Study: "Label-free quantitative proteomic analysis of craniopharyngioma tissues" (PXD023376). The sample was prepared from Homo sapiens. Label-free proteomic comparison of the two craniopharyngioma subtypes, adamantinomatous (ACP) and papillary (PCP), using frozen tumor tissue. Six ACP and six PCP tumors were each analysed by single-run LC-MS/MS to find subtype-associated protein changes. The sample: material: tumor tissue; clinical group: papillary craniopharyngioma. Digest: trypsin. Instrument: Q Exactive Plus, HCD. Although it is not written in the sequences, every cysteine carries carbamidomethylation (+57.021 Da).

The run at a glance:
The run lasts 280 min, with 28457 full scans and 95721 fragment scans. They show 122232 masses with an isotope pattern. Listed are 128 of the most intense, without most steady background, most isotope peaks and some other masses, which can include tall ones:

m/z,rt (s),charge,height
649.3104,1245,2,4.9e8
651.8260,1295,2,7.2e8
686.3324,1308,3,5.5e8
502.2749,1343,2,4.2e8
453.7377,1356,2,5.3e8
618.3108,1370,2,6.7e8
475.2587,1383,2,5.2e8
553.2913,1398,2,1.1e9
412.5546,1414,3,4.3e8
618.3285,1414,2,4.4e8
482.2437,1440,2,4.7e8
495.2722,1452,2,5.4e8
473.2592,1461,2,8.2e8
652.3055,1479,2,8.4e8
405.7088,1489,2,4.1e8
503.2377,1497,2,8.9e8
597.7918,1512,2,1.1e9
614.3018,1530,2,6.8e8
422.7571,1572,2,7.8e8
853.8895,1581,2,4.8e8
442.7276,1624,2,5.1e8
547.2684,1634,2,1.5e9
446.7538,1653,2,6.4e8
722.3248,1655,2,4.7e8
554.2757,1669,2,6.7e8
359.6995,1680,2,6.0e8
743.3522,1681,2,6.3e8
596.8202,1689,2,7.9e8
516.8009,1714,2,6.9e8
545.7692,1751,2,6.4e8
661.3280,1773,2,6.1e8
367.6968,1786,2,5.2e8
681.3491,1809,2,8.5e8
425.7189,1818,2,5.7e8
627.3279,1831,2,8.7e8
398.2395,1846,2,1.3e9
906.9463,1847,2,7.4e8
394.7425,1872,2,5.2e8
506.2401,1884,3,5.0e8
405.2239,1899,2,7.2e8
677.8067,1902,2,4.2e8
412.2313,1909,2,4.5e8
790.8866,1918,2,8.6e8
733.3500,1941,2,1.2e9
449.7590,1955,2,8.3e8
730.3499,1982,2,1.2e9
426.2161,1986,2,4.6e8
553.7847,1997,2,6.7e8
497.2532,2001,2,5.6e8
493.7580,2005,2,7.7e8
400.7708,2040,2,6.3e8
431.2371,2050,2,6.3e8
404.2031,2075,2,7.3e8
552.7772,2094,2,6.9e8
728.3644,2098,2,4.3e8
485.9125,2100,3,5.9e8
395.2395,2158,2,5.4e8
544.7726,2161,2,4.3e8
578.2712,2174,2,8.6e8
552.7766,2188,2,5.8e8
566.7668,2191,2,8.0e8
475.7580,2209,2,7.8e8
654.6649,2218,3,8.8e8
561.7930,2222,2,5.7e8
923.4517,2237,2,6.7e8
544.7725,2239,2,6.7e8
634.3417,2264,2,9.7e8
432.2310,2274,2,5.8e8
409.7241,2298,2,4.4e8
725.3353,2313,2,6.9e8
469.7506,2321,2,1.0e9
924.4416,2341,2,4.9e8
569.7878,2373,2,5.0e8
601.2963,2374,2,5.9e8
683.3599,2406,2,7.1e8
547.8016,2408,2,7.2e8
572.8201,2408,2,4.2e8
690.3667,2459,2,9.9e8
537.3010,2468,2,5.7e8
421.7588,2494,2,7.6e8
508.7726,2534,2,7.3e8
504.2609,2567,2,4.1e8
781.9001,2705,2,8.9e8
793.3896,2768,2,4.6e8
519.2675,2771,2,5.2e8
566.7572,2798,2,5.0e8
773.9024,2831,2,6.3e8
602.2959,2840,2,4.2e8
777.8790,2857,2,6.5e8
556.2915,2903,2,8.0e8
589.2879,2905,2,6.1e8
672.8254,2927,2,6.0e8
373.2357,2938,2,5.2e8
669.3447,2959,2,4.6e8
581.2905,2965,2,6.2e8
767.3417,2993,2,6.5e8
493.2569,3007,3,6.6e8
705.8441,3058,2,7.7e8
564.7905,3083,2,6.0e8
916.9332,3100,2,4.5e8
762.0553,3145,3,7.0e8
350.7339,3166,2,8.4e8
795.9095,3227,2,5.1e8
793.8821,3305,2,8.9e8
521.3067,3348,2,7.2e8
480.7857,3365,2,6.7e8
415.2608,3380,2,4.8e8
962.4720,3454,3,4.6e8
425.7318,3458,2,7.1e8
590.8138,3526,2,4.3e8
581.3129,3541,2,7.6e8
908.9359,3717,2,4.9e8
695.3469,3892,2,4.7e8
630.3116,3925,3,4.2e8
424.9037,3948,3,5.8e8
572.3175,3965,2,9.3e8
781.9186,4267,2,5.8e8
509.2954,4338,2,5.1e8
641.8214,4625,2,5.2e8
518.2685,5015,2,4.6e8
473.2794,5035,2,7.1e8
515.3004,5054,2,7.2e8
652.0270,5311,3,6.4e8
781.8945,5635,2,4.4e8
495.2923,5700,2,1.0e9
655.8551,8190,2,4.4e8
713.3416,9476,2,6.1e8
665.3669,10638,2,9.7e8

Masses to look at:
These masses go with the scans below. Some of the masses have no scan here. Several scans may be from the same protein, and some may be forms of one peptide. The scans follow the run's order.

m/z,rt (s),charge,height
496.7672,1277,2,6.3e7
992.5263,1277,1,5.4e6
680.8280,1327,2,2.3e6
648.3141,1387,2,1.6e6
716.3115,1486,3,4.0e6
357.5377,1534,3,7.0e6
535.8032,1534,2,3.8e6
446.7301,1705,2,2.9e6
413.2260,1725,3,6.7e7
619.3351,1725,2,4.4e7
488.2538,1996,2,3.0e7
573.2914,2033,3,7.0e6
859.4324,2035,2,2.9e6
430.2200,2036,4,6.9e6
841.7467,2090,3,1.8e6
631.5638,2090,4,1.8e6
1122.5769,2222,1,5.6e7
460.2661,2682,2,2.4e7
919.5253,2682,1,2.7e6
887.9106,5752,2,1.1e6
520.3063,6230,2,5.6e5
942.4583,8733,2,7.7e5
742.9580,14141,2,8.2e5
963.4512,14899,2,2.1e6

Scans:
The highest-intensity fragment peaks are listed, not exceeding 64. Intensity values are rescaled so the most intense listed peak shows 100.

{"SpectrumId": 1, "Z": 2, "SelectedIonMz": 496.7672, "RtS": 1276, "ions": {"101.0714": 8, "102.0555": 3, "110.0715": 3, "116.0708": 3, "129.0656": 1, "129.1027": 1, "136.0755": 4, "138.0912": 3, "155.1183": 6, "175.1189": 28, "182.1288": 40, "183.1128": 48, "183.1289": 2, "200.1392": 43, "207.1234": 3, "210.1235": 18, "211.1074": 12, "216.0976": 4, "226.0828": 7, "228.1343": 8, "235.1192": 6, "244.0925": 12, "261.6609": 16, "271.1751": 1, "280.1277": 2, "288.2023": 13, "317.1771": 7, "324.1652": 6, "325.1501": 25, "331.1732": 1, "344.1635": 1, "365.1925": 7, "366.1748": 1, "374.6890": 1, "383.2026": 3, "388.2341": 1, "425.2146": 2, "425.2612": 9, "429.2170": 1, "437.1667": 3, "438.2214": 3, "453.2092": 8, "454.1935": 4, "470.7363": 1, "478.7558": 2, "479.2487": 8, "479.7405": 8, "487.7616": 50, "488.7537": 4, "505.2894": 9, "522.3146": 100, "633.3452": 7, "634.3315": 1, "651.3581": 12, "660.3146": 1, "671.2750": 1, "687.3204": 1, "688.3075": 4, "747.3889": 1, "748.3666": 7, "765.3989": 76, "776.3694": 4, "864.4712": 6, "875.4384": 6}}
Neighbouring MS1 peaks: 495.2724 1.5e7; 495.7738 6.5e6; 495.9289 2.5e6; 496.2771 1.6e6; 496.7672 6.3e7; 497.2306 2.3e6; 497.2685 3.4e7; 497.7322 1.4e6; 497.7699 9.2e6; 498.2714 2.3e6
Assigned peaks:
101.0714 a1
102.0555 immonium E
110.0715 immonium H
175.1189 y1
200.1392 a2
207.1234 int PH-CO
210.1235 b2-H2O
211.1074 b2-NH3
216.0976 int NE-CO
226.0828 int NE-H2O
228.1343 b2
235.1192 int PH
244.0925 int NE
261.6609 y4++
271.1751 y2-NH3
288.2023 y2
317.1771 y5-H2O++
324.1652 b3-H2O
325.1501 b3-NH3
344.1635 b6-H2O++
374.6890 y6-NH3++
383.2026 y6++
425.2612 y3
453.2092 b4-H2O
454.1935 b4-NH3
487.7616 parent-H2O++
505.2894 y4-NH3
522.3146 y4
633.3452 y5-H2O
634.3315 y5-NH3
651.3581 y5
687.3204 b6-H2O
688.3075 b6-NH3
747.3889 y6-H2O
748.3666 y6-NH3
765.3989 y6
864.4712 y7
Suggested sequence: QVNEPHIR
Assignment confidence: confident
Source protein: Collagen alpha-1(VI) chain (COL6A1, P12109)

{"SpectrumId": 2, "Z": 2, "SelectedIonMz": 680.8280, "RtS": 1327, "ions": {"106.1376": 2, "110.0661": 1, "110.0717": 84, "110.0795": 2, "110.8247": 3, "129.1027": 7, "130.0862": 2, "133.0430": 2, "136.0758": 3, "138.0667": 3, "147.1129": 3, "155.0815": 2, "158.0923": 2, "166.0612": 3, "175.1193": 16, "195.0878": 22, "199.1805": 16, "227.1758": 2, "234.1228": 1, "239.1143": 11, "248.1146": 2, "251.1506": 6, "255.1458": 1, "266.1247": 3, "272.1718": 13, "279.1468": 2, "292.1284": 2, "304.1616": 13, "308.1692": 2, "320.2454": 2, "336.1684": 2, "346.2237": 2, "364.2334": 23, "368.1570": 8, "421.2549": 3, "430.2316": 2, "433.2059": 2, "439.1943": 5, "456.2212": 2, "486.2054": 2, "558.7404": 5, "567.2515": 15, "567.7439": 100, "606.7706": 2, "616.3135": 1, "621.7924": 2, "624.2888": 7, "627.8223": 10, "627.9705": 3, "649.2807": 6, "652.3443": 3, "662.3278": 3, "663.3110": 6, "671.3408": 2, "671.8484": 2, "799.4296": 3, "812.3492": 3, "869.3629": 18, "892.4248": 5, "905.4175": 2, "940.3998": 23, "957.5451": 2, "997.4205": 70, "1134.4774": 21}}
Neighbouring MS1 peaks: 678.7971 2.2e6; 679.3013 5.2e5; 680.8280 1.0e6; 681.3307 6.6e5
Assigned peaks:
110.0717 immonium H
136.0758 immonium Y
158.0923 y1-NH3
175.1193 y1
195.0878 int HG
199.1805 a2
227.1758 b2
251.1506 int IH
266.1247 int HGA
292.1284 int AGY
304.1616 y2
308.1692 int IHG
346.2237 b3-H2O
364.2334 b3
421.2549 b4
433.2059 y3
558.7404 y10-H2O++
567.7439 y10++
624.2888 y11++
649.2807 y5
812.3492 y6
869.3629 y7
940.3998 y8
997.4205 y9
1134.4774 y10
Suggested sequence: IIHGAGYSEEER
Assignment confidence: confident
Source protein: Guanine nucleotide-binding protein subunit alpha-15 (GNA15, P30679)

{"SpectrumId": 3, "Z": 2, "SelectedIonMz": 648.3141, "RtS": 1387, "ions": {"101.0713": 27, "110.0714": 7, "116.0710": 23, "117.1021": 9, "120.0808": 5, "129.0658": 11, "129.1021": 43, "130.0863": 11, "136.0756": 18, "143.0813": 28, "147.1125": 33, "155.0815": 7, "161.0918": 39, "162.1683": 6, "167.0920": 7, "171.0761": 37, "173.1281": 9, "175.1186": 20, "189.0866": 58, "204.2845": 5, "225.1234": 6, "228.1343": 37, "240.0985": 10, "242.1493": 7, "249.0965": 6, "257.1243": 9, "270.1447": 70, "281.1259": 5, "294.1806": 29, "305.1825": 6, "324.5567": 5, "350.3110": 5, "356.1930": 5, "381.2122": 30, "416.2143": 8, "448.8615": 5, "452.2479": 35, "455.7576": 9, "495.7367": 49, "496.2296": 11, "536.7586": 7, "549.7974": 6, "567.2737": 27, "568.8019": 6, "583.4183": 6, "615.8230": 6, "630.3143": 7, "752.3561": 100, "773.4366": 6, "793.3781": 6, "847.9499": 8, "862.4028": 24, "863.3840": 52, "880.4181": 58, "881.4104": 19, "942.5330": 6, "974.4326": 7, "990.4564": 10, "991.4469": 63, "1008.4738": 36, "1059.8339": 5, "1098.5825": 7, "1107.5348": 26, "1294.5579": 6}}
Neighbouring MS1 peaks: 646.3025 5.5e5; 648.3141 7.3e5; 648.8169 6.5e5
Assigned peaks:
101.0713 immonium Q
120.0808 immonium F
129.1021 y1-H2O
130.0863 y1-NH3
147.1125 y1
161.0918 a2
171.0761 b2-H2O
189.0866 b2
228.1343 int VQ
257.1243 int QQ
270.1447 b3-H2O
294.1806 y2
356.1930 int VQQ
381.2122 y3
416.2143 b4
452.2479 y4
495.7367 y9-H2O++
496.2296 y9-NH3++
567.2737 y5
752.3561 y7
862.4028 y8-H2O
863.3840 y8-NH3
880.4181 y8
990.4564 y9-H2O
991.4469 y9-NH3
1008.4738 y9
1107.5348 y10
Suggested sequence: STVQQGQDASFK
Assignment confidence: confident
Source protein: Basement membrane-specific heparan sulfate proteoglycan core protein (HSPG2, P98160)

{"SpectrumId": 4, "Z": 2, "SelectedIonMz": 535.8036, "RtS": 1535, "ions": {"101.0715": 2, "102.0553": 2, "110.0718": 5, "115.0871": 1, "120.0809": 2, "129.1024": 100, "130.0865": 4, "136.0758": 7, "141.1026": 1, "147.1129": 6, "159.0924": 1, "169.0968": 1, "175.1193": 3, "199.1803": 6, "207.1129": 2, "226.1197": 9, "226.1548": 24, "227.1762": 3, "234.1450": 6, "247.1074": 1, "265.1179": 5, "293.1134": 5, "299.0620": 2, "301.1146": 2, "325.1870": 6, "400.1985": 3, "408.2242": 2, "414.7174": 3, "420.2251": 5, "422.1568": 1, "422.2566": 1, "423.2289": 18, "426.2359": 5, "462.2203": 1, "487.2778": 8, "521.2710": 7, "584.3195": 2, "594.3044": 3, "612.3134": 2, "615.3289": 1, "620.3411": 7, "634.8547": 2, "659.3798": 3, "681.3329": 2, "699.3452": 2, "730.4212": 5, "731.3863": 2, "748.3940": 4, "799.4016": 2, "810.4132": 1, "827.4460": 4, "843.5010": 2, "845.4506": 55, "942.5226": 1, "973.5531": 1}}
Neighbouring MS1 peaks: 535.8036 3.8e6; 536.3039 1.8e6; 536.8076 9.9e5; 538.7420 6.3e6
Assigned peaks:
101.0715 immonium Q
129.1024 y1-H2O
130.0865 y1-NH3
147.1129 y1
159.0924 immonium W
226.1197 int PQ
226.1548 b2
234.1450 y2
325.1870 int PQV
414.7174 y7-NH3++
420.2251 y3
423.2289 y7++
426.2359 int PQVT
487.2778 y8++
521.2710 y4
612.3134 int PQVTW
620.3411 y5
699.3452 int PQVTWS
748.3940 y6
827.4460 y7-H2O
845.4506 y7
973.5531 y8
Suggested sequence: PKPQVTWSK
Assignment confidence: confident
Source protein: Basement membrane-specific heparan sulfate proteoglycan core protein (HSPG2, P98160)

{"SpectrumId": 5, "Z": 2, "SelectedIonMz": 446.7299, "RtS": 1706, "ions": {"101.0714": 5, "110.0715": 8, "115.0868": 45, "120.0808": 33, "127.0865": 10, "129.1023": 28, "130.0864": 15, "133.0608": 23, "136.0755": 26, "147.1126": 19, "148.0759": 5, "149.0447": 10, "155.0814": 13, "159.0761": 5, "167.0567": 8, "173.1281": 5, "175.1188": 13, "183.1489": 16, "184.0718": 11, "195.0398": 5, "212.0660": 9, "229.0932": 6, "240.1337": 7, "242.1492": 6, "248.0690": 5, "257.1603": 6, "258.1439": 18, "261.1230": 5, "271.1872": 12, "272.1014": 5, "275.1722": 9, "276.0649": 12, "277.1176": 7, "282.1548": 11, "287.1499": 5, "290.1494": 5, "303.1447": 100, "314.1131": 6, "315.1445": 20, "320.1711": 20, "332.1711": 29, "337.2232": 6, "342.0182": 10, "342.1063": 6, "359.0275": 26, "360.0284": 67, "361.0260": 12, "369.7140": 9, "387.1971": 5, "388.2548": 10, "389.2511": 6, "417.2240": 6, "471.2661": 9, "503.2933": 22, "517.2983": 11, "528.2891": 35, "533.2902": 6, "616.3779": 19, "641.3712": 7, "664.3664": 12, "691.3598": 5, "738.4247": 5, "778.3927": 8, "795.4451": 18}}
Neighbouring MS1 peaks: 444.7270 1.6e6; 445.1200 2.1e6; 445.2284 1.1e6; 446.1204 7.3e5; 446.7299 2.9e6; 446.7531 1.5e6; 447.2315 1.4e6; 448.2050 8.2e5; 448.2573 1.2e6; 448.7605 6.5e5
Assigned peaks:
101.0714 immonium Q
120.0808 immonium F
129.1023 y1-H2O
130.0864 y1-NH3
147.1126 y1
212.0660 b2-NH3
229.0932 b2
257.1603 y2-H2O
258.1439 y2-NH3
275.1722 y2
388.2548 y3
517.2983 y4
664.3664 y5
Suggested sequence: NNFEIQK
Assignment confidence: confident
Source protein: 2'-5'-oligoadenylate synthase 2 (OAS2, P29728)

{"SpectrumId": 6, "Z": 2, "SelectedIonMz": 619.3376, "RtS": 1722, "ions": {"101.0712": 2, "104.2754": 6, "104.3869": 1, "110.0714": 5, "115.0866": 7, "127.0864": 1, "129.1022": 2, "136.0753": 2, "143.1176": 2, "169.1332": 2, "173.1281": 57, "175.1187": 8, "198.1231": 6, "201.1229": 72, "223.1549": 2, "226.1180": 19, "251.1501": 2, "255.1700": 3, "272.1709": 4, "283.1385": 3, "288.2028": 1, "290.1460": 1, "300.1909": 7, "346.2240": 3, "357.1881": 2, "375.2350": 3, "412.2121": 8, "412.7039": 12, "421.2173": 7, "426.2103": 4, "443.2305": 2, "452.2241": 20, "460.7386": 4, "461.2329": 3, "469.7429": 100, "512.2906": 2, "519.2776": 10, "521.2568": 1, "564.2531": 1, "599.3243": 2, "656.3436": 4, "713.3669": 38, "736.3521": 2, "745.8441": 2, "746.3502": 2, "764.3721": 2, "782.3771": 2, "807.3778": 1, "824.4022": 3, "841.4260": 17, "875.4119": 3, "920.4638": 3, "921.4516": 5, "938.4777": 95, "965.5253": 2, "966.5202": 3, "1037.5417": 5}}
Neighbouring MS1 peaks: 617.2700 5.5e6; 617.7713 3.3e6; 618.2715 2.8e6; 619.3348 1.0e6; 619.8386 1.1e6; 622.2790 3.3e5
Assigned peaks:
101.0712 immonium Q
110.0714 immonium H
173.1281 a2
175.1187 y1
198.1231 int PQ-CO
201.1229 b2
226.1180 int PQ
283.1385 int PQG
288.2028 y2
300.1909 b3
357.1881 y7++
375.2350 y3
412.2121 y8-H2O++
412.7039 y8-NH3++
421.2173 y8++
460.7386 y9-H2O++
461.2329 y9-NH3++
469.7429 y9++
512.2906 y4
519.2776 y10++
564.2531 int PQGGSH
599.3243 y5
656.3436 y6
713.3669 y7
824.4022 y8-NH3
841.4260 y8
920.4638 y9-H2O
921.4516 y9-NH3
938.4777 y9
1037.5417 y10
Suggested sequence: SIVPQGGSHSLR
Assignment confidence: confident
Source protein: Basement membrane-specific heparan sulfate proteoglycan core protein (HSPG2, P98160)

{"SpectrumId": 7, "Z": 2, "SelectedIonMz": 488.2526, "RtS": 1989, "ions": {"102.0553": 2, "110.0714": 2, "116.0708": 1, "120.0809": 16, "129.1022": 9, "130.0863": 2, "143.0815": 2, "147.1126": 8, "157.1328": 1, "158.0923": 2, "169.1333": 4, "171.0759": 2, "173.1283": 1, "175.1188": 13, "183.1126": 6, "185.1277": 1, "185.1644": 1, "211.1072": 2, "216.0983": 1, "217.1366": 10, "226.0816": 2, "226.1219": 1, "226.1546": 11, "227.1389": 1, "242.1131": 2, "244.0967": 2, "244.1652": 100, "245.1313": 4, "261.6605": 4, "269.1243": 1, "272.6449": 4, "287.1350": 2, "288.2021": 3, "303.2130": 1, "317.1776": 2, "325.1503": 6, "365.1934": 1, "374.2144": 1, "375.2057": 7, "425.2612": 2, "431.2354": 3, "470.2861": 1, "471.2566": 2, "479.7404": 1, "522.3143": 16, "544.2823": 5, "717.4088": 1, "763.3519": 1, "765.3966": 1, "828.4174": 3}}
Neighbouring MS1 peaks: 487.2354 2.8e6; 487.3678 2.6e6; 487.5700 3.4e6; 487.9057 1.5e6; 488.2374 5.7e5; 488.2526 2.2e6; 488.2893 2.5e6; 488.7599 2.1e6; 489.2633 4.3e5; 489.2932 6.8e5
Against scan 1, this peptide measures about 17.03 Da lighter. The peaks in common include that scan's y1, y2, y3, y4, y4++ and y6. Moved by the same mass: that scan's b2 to 211.1072.
Assigned peaks:
102.0553 immonium E
110.0714 immonium H
158.0923 y1-NH3
175.1188 y1
183.1126 a2
211.1072 b2
261.6605 y4++
288.2021 y2
317.1776 y5-H2O++
325.1503 b3
425.2612 y3
479.7404 parent-NH3++
522.3143 y4
765.3966 y6
Suggested sequence: (-17.03)-QVNEPHIR
Assignment confidence: confident
Source protein: Collagen alpha-1(VI) chain (COL6A1, P12109)

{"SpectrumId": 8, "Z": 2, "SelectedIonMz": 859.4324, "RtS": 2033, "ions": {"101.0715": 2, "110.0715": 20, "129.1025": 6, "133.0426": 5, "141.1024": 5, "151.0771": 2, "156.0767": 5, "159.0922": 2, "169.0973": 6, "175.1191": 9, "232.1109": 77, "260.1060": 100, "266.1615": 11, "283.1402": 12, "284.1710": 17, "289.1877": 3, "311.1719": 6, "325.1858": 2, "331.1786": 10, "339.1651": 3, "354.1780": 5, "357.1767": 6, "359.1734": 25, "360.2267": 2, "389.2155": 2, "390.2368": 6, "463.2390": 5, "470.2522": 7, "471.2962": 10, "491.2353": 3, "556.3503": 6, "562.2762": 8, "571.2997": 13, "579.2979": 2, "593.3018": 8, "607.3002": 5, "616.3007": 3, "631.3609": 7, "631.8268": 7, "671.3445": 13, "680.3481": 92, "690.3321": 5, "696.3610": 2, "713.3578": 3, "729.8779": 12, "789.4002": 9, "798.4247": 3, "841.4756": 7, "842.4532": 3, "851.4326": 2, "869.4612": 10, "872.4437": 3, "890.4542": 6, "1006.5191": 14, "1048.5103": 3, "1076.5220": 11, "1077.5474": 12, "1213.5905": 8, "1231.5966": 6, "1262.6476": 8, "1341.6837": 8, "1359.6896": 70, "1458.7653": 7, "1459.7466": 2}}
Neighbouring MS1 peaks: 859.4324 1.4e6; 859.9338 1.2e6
Assigned peaks:
101.0715 immonium Q
110.0715 immonium H
129.1025 y1-H2O
133.0426 a1
159.0922 immonium W
232.1109 a2
260.1060 b2
266.1615 y2-H2O
283.1402 int PGQ
284.1710 y2
331.1786 a3
354.1780 int PGQA
359.1734 b3
470.2522 y3
491.2353 int PGQAH
562.2762 int PGQAHA
571.2997 y4
616.3007 b12-NH3++
631.8268 y11++
671.3445 y12-H2O++
680.3481 y12++
729.8779 y13++
798.4247 y6
869.4612 y7
1006.5191 y8
1048.5103 b10
1077.5474 y9
1231.5966 b12-NH3
1262.6476 y11
1341.6837 y12-H2O
1359.6896 y12
1458.7653 y13
Suggested sequence: CVVPGQAHAQVTWHK
Assignment confidence: confident
Source protein: Basement membrane-specific heparan sulfate proteoglycan core protein (HSPG2, P98160)

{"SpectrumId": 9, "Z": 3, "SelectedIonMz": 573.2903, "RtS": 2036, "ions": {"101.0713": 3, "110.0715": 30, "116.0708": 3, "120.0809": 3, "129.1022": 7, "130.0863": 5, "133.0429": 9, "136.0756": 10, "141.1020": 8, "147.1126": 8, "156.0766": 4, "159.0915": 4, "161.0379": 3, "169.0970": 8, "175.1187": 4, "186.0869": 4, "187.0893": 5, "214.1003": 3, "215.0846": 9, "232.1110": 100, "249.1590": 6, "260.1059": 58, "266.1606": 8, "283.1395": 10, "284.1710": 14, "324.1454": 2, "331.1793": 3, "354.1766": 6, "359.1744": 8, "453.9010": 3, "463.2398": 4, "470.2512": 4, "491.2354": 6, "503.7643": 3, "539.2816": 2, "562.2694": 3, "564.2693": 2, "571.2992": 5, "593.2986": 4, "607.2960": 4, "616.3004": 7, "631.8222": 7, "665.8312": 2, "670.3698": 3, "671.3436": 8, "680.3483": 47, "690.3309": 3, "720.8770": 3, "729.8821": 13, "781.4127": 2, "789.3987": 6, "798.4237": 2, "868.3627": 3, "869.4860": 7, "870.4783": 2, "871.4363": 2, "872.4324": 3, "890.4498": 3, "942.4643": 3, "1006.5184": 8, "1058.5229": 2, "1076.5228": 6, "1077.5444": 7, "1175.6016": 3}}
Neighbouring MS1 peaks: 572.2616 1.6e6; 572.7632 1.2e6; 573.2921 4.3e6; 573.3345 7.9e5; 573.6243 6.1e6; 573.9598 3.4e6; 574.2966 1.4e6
Same neutral mass as scan 8, in a different charge state and at about the same time. Shared peaks include that scan's y2, y3, y4, y6, y8, y11++, y12++ and y13++.
Assigned peaks:
101.0713 immonium Q
110.0715 immonium H
129.1022 y1-H2O
130.0863 y1-NH3
133.0429 a1
147.1126 y1
159.0915 immonium W
186.0869 int GQ
232.1110 a2
260.1059 b2
266.1606 y2-H2O
283.1395 int PGQ
284.1710 y2
324.1454 int WH
331.1793 a3
354.1766 int PGQA
359.1744 b3
453.9010 y12+++
470.2512 y3
491.2354 int PGQAH
503.7643 y8++
539.2816 y9++
562.2694 int PGQAHA
571.2992 y4
616.3004 b12-NH3++
631.8222 y11++
670.3698 y5
671.3436 y12-H2O++
680.3483 y12++
720.8770 y13-H2O++
729.8821 y13++
798.4237 y6
1006.5184 y8
Suggested sequence: CVVPGQAHAQVTWHK
Assignment confidence: confident
Source protein: Basement membrane-specific heparan sulfate proteoglycan core protein (HSPG2, P98160)

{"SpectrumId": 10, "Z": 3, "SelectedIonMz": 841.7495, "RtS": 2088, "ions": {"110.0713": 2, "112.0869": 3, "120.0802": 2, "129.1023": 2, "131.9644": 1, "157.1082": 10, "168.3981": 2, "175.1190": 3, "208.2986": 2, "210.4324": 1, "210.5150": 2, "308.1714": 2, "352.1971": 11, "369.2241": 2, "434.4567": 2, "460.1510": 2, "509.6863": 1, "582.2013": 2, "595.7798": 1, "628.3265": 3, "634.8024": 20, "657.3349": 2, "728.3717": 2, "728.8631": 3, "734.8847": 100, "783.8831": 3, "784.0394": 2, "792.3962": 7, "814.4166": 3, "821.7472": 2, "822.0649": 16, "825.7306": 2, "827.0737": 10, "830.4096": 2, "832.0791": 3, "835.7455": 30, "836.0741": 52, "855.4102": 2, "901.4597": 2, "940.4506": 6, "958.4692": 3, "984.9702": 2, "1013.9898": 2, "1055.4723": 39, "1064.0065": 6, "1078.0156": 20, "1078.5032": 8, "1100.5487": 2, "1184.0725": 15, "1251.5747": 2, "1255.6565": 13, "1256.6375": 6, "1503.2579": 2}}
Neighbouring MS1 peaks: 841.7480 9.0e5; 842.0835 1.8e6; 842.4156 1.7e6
Assigned peaks:
112.0869 immonium R-NH3
157.1082 y1-H2O
175.1190 y1
352.1971 y3-NH3
369.2241 y3
628.3265 y12++
634.8024 b13++
657.3349 b7
734.8847 y14++
783.8831 y15-NH3++
792.3962 y15++
814.4166 y7
835.7455 parent-H2O+++
836.0741 parent-NH3+++
855.4102 b18++
901.4597 y8
940.4506 b10
958.4692 y9
1013.9898 b21++
1055.4723 b11
1078.0156 b22++
1184.0725 y24++
1251.5747 b13-NH3
1255.6565 y12
Suggested sequence: RPSGTGTGPEDGRPSLGSPYGQPPR
Assignment confidence: fairly confident
Source protein: PDZ and LIM domain protein 4 (PDLIM4, P50479)

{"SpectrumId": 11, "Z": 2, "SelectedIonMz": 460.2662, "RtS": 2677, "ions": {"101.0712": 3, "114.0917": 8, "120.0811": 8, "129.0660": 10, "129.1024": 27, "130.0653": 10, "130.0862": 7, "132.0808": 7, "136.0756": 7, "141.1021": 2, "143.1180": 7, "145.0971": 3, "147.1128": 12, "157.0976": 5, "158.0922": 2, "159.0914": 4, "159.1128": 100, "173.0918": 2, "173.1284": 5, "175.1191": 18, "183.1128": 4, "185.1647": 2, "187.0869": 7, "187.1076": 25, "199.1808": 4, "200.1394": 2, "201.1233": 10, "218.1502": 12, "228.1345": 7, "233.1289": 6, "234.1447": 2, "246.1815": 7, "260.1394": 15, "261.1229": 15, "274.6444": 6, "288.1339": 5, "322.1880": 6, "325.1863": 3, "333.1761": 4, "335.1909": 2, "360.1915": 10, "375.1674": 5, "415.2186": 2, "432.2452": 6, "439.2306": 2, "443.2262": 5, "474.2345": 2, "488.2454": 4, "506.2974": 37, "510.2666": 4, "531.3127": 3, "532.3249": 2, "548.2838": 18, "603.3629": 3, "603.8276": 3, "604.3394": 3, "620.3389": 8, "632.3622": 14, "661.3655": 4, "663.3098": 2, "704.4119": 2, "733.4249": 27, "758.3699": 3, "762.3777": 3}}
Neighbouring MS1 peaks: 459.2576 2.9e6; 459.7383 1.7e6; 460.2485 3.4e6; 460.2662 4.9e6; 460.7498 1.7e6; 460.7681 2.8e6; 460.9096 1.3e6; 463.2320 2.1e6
Assigned peaks:
129.1024 y1-H2O
130.0862 y1-NH3
136.0756 immonium Y
147.1128 y1
159.1128 a2
187.1076 b2
200.1394 int LN-CO
228.1345 int LN
233.1289 int PY-CO
246.1815 y2
261.1229 int PY
325.1863 int LNP
360.1915 int PYV
375.1674 int NPY
474.2345 int NPYV
506.2974 y4
620.3389 y5
733.4249 y6
Suggested sequence: SVLNPYVK
Assignment confidence: confident
Source protein: ATP synthase peripheral stalk subunit OSCP, mitochondrial (ATP5PO, P48047)

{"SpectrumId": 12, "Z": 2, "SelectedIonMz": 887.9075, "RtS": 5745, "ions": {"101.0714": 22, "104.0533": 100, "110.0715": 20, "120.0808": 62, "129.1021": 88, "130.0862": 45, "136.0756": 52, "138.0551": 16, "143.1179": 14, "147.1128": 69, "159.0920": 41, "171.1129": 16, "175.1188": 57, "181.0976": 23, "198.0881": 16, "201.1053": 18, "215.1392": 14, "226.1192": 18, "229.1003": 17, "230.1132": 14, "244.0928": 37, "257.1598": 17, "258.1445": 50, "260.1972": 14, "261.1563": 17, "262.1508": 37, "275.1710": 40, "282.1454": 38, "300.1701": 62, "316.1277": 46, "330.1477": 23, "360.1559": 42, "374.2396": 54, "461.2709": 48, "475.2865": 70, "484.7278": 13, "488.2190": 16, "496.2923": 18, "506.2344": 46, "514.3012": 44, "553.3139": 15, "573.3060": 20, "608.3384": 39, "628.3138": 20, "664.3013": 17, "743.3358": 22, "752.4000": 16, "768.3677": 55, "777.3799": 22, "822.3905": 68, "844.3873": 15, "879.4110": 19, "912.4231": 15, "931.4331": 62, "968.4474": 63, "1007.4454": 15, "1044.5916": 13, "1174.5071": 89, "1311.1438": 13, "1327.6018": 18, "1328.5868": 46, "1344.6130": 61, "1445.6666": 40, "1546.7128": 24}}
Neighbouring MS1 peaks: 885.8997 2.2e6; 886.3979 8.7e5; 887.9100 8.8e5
Assigned peaks:
101.0714 immonium Q
104.0533 immonium M
120.0808 immonium F
129.1021 y1-H2O
130.0862 y1-NH3
136.0756 immonium Y
143.1179 int GI-CO
147.1128 y1
171.1129 int GI
201.1053 a2
229.1003 b2
244.0928 int NE
257.1598 y2-H2O
258.1445 y2-NH3
275.1710 y2
330.1477 b3
374.2396 y3
461.2709 y4
488.2190 b5
608.3384 y5
664.3013 y11-NH3++
768.3677 y6
822.3905 y14++
844.3873 b8
931.4331 y7
1007.4454 b9
1174.5071 y9
1327.6018 y11-NH3
1344.6130 y11
1445.6666 y12
1546.7128 y13
Suggested sequence: MPTTGINEYCFSVQK
Assignment confidence: confident
Source protein: Guanine nucleotide-binding protein subunit alpha-15 (GNA15, P30679)

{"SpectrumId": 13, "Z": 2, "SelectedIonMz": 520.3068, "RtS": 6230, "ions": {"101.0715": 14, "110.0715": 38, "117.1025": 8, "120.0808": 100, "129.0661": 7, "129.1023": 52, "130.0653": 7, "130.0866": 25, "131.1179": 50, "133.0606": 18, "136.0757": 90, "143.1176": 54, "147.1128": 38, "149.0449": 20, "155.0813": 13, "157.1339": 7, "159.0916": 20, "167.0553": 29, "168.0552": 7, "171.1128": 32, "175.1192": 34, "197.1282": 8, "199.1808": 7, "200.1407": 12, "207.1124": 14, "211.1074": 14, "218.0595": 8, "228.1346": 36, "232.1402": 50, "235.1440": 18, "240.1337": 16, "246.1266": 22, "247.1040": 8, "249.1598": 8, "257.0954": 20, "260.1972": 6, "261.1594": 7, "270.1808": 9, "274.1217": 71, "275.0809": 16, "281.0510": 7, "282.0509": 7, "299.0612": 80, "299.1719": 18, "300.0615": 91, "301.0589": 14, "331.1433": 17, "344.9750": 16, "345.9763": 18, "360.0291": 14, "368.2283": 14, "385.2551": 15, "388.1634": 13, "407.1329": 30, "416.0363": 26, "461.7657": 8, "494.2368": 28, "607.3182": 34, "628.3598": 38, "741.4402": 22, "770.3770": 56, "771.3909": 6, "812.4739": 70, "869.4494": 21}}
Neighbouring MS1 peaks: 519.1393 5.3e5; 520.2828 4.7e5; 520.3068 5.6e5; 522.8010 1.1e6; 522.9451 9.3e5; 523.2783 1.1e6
Assigned peaks:
101.0715 immonium Q
159.0916 immonium W
175.1192 y1
200.1407 a2
211.1074 b2-NH3
228.1346 b2
299.1719 b3
368.2283 y3-NH3
385.2551 y3
628.3598 y5
741.4402 y6
812.4739 y7
Suggested sequence: VQALGWPLR
Assignment confidence: confident
Source protein: ADAMTS-like protein 5 (ADAMTSL5, Q6ZMM2)

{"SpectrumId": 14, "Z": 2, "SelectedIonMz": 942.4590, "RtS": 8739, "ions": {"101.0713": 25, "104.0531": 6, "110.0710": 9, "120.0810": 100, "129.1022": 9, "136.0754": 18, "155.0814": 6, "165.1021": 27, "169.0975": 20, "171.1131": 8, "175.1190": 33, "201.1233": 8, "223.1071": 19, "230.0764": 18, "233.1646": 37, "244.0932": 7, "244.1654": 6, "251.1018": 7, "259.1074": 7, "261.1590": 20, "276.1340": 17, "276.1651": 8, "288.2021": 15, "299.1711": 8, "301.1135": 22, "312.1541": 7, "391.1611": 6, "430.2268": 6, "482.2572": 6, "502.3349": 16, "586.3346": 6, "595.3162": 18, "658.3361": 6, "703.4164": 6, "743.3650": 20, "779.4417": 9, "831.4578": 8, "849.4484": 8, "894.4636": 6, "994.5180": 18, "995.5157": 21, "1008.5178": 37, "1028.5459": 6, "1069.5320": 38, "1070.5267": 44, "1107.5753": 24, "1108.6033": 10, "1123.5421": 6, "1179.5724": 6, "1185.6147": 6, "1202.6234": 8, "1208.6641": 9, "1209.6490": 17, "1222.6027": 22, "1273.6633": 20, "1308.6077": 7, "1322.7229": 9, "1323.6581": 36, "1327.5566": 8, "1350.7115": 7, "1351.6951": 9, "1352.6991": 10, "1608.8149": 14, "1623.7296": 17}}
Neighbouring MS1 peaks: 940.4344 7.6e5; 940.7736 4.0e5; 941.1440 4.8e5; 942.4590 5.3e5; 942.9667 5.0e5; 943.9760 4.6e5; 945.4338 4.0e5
Assigned peaks:
120.0810 immonium F
136.0754 immonium Y
175.1190 y1
233.1646 a2
261.1590 b2
276.1651 y2
301.1135 int NDA
595.3162 y5
779.4417 y7
894.4636 y8
1008.5178 y9
1107.5753 y10
1222.6027 y11
1323.6581 y12
1623.7296 y15
Suggested sequence: FINDATDVNDALGYVTR
Assignment confidence: confident
Source protein: Collagen alpha-1(VI) chain (COL6A1, P12109)

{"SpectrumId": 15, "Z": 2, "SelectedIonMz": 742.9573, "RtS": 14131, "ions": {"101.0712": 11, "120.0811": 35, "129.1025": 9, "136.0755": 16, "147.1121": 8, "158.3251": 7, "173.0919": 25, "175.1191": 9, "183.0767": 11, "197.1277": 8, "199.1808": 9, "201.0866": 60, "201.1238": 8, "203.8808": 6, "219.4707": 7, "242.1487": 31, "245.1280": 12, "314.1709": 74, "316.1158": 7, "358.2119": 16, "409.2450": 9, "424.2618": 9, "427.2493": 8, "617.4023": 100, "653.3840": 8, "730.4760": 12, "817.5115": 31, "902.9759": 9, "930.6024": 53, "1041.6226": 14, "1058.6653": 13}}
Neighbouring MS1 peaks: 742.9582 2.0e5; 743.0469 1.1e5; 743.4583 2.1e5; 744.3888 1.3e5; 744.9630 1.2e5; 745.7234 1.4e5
Assigned peaks:
101.0712 immonium Q
120.0811 immonium F
129.1025 y1-H2O
147.1121 y1
173.0919 a2
183.0767 b2-H2O
201.0866 b2
201.1238 int IS
242.1487 int LQ
245.1280 int PF
314.1709 b3
358.2119 int IPF
409.2450 b4-H2O
427.2493 b4
617.4023 y5
730.4760 y6
817.5115 y7
930.6024 y8
1041.6226 y9-NH3
1058.6653 y9
Suggested sequence: EALLQISIPFLLK
Assignment confidence: confident
Source protein: Protein Niban 2 (NIBAN2, Q96TA1)

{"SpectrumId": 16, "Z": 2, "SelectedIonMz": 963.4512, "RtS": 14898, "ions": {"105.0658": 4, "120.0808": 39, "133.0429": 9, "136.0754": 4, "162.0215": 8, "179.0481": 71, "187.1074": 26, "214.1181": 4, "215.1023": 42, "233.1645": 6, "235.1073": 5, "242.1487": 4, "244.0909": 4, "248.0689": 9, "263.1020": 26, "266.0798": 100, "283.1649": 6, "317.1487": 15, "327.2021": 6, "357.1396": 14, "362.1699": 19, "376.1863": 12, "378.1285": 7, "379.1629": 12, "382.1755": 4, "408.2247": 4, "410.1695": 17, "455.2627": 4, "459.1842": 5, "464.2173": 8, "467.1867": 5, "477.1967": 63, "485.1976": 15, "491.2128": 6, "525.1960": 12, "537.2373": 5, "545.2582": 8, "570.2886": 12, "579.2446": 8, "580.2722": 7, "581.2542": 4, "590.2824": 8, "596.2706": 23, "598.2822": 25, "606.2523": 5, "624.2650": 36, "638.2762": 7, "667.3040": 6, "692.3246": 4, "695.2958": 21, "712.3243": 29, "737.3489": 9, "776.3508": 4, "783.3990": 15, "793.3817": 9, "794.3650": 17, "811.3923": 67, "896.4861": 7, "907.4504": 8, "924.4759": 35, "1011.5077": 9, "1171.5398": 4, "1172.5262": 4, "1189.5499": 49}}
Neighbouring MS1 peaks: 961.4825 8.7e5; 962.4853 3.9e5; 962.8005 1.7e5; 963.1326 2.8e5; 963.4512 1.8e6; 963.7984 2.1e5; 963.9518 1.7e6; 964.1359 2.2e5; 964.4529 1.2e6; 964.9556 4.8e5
Assigned peaks:
120.0808 immonium F
133.0429 immonium C(cam)
179.0481 y1
187.1074 a2
214.1181 int NV
215.1023 b2
235.1073 int FD-CO
242.1487 int QL
244.0909 int DQ
248.0689 y2-H2O
263.1020 int FD
266.0798 y2
327.2021 int LNV
357.1396 int PGSD
362.1699 b3
376.1863 int DFI
379.1629 y3
410.1695 int FDF
455.2627 int QLNV
459.1842 b4-H2O
477.1967 b4
485.1976 int PGSDQ
596.2706 a5
598.2822 int PGSDQL
606.2523 b5-H2O
624.2650 b5
737.3489 b6
1171.5398 y11-H2O
1172.5262 y11-NH3
1189.5499 y11
Suggested sequence: DVFDFIPGSDQLNVISC
Assignment confidence: confident
Source protein: Collagen alpha-1(VI) chain (COL6A1, P12109)

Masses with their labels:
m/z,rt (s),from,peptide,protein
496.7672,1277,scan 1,QVNEPHIR,COL6A1
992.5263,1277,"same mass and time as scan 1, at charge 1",QVNEPHIR,COL6A1
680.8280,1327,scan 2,IIHGAGYSEEER,GNA15
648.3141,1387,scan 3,STVQQGQDASFK,HSPG2
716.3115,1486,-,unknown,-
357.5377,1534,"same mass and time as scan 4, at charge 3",PKPQVTWSK,HSPG2
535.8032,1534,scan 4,PKPQVTWSK,HSPG2
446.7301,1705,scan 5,NNFEIQK,OAS2
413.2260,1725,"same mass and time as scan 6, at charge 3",SIVPQGGSHSLR,HSPG2
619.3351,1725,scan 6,SIVPQGGSHSLR,HSPG2
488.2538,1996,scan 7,(-17.03)-QVNEPHIR,COL6A1
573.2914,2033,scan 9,CVVPGQAHAQVTWHK,HSPG2
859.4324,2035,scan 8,CVVPGQAHAQVTWHK,HSPG2
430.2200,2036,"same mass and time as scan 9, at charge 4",CVVPGQAHAQVTWHK,HSPG2
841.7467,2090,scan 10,RPSGTGTGPEDGRPSLGSPYGQPPR,PDLIM4
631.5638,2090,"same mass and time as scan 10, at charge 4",RPSGTGTGPEDGRPSLGSPYGQPPR,PDLIM4
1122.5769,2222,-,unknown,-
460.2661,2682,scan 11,SVLNPYVK,ATP5PO
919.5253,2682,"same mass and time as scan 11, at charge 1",SVLNPYVK,ATP5PO
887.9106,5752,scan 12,MPTTGINEYCFSVQK,GNA15
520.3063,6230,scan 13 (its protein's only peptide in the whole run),VQALGWPLR,ADAMTSL5 (rests on one peptide)
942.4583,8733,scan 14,FINDATDVNDALGYVTR,COL6A1
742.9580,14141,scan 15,EALLQISIPFLLK,NIBAN2
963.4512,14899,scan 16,DVFDFIPGSDQLNVISC,COL6A1

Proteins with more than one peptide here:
- Scans 1, 7, 14 and 16: 3 peptides of Collagen alpha-1(VI) chain (COL6A1, P12109). These scans cover residues 758-774, 909-925 and 977-984 of its 1028 residues.
- Scans 2 and 12: 2 peptides of Guanine nucleotide-binding protein subunit alpha-15 (GNA15, P30679). These scans cover residues 64-75 and 187-201 of its 374 residues.
- Scans 3, 4, 6, 8 and 9: 4 peptides of Basement membrane-specific heparan sulfate proteoglycan core protein (HSPG2, P98160). These scans cover residues 1686-1697, 2173-2187, 3031-3042 and 3516-3524 of its 4391 residues.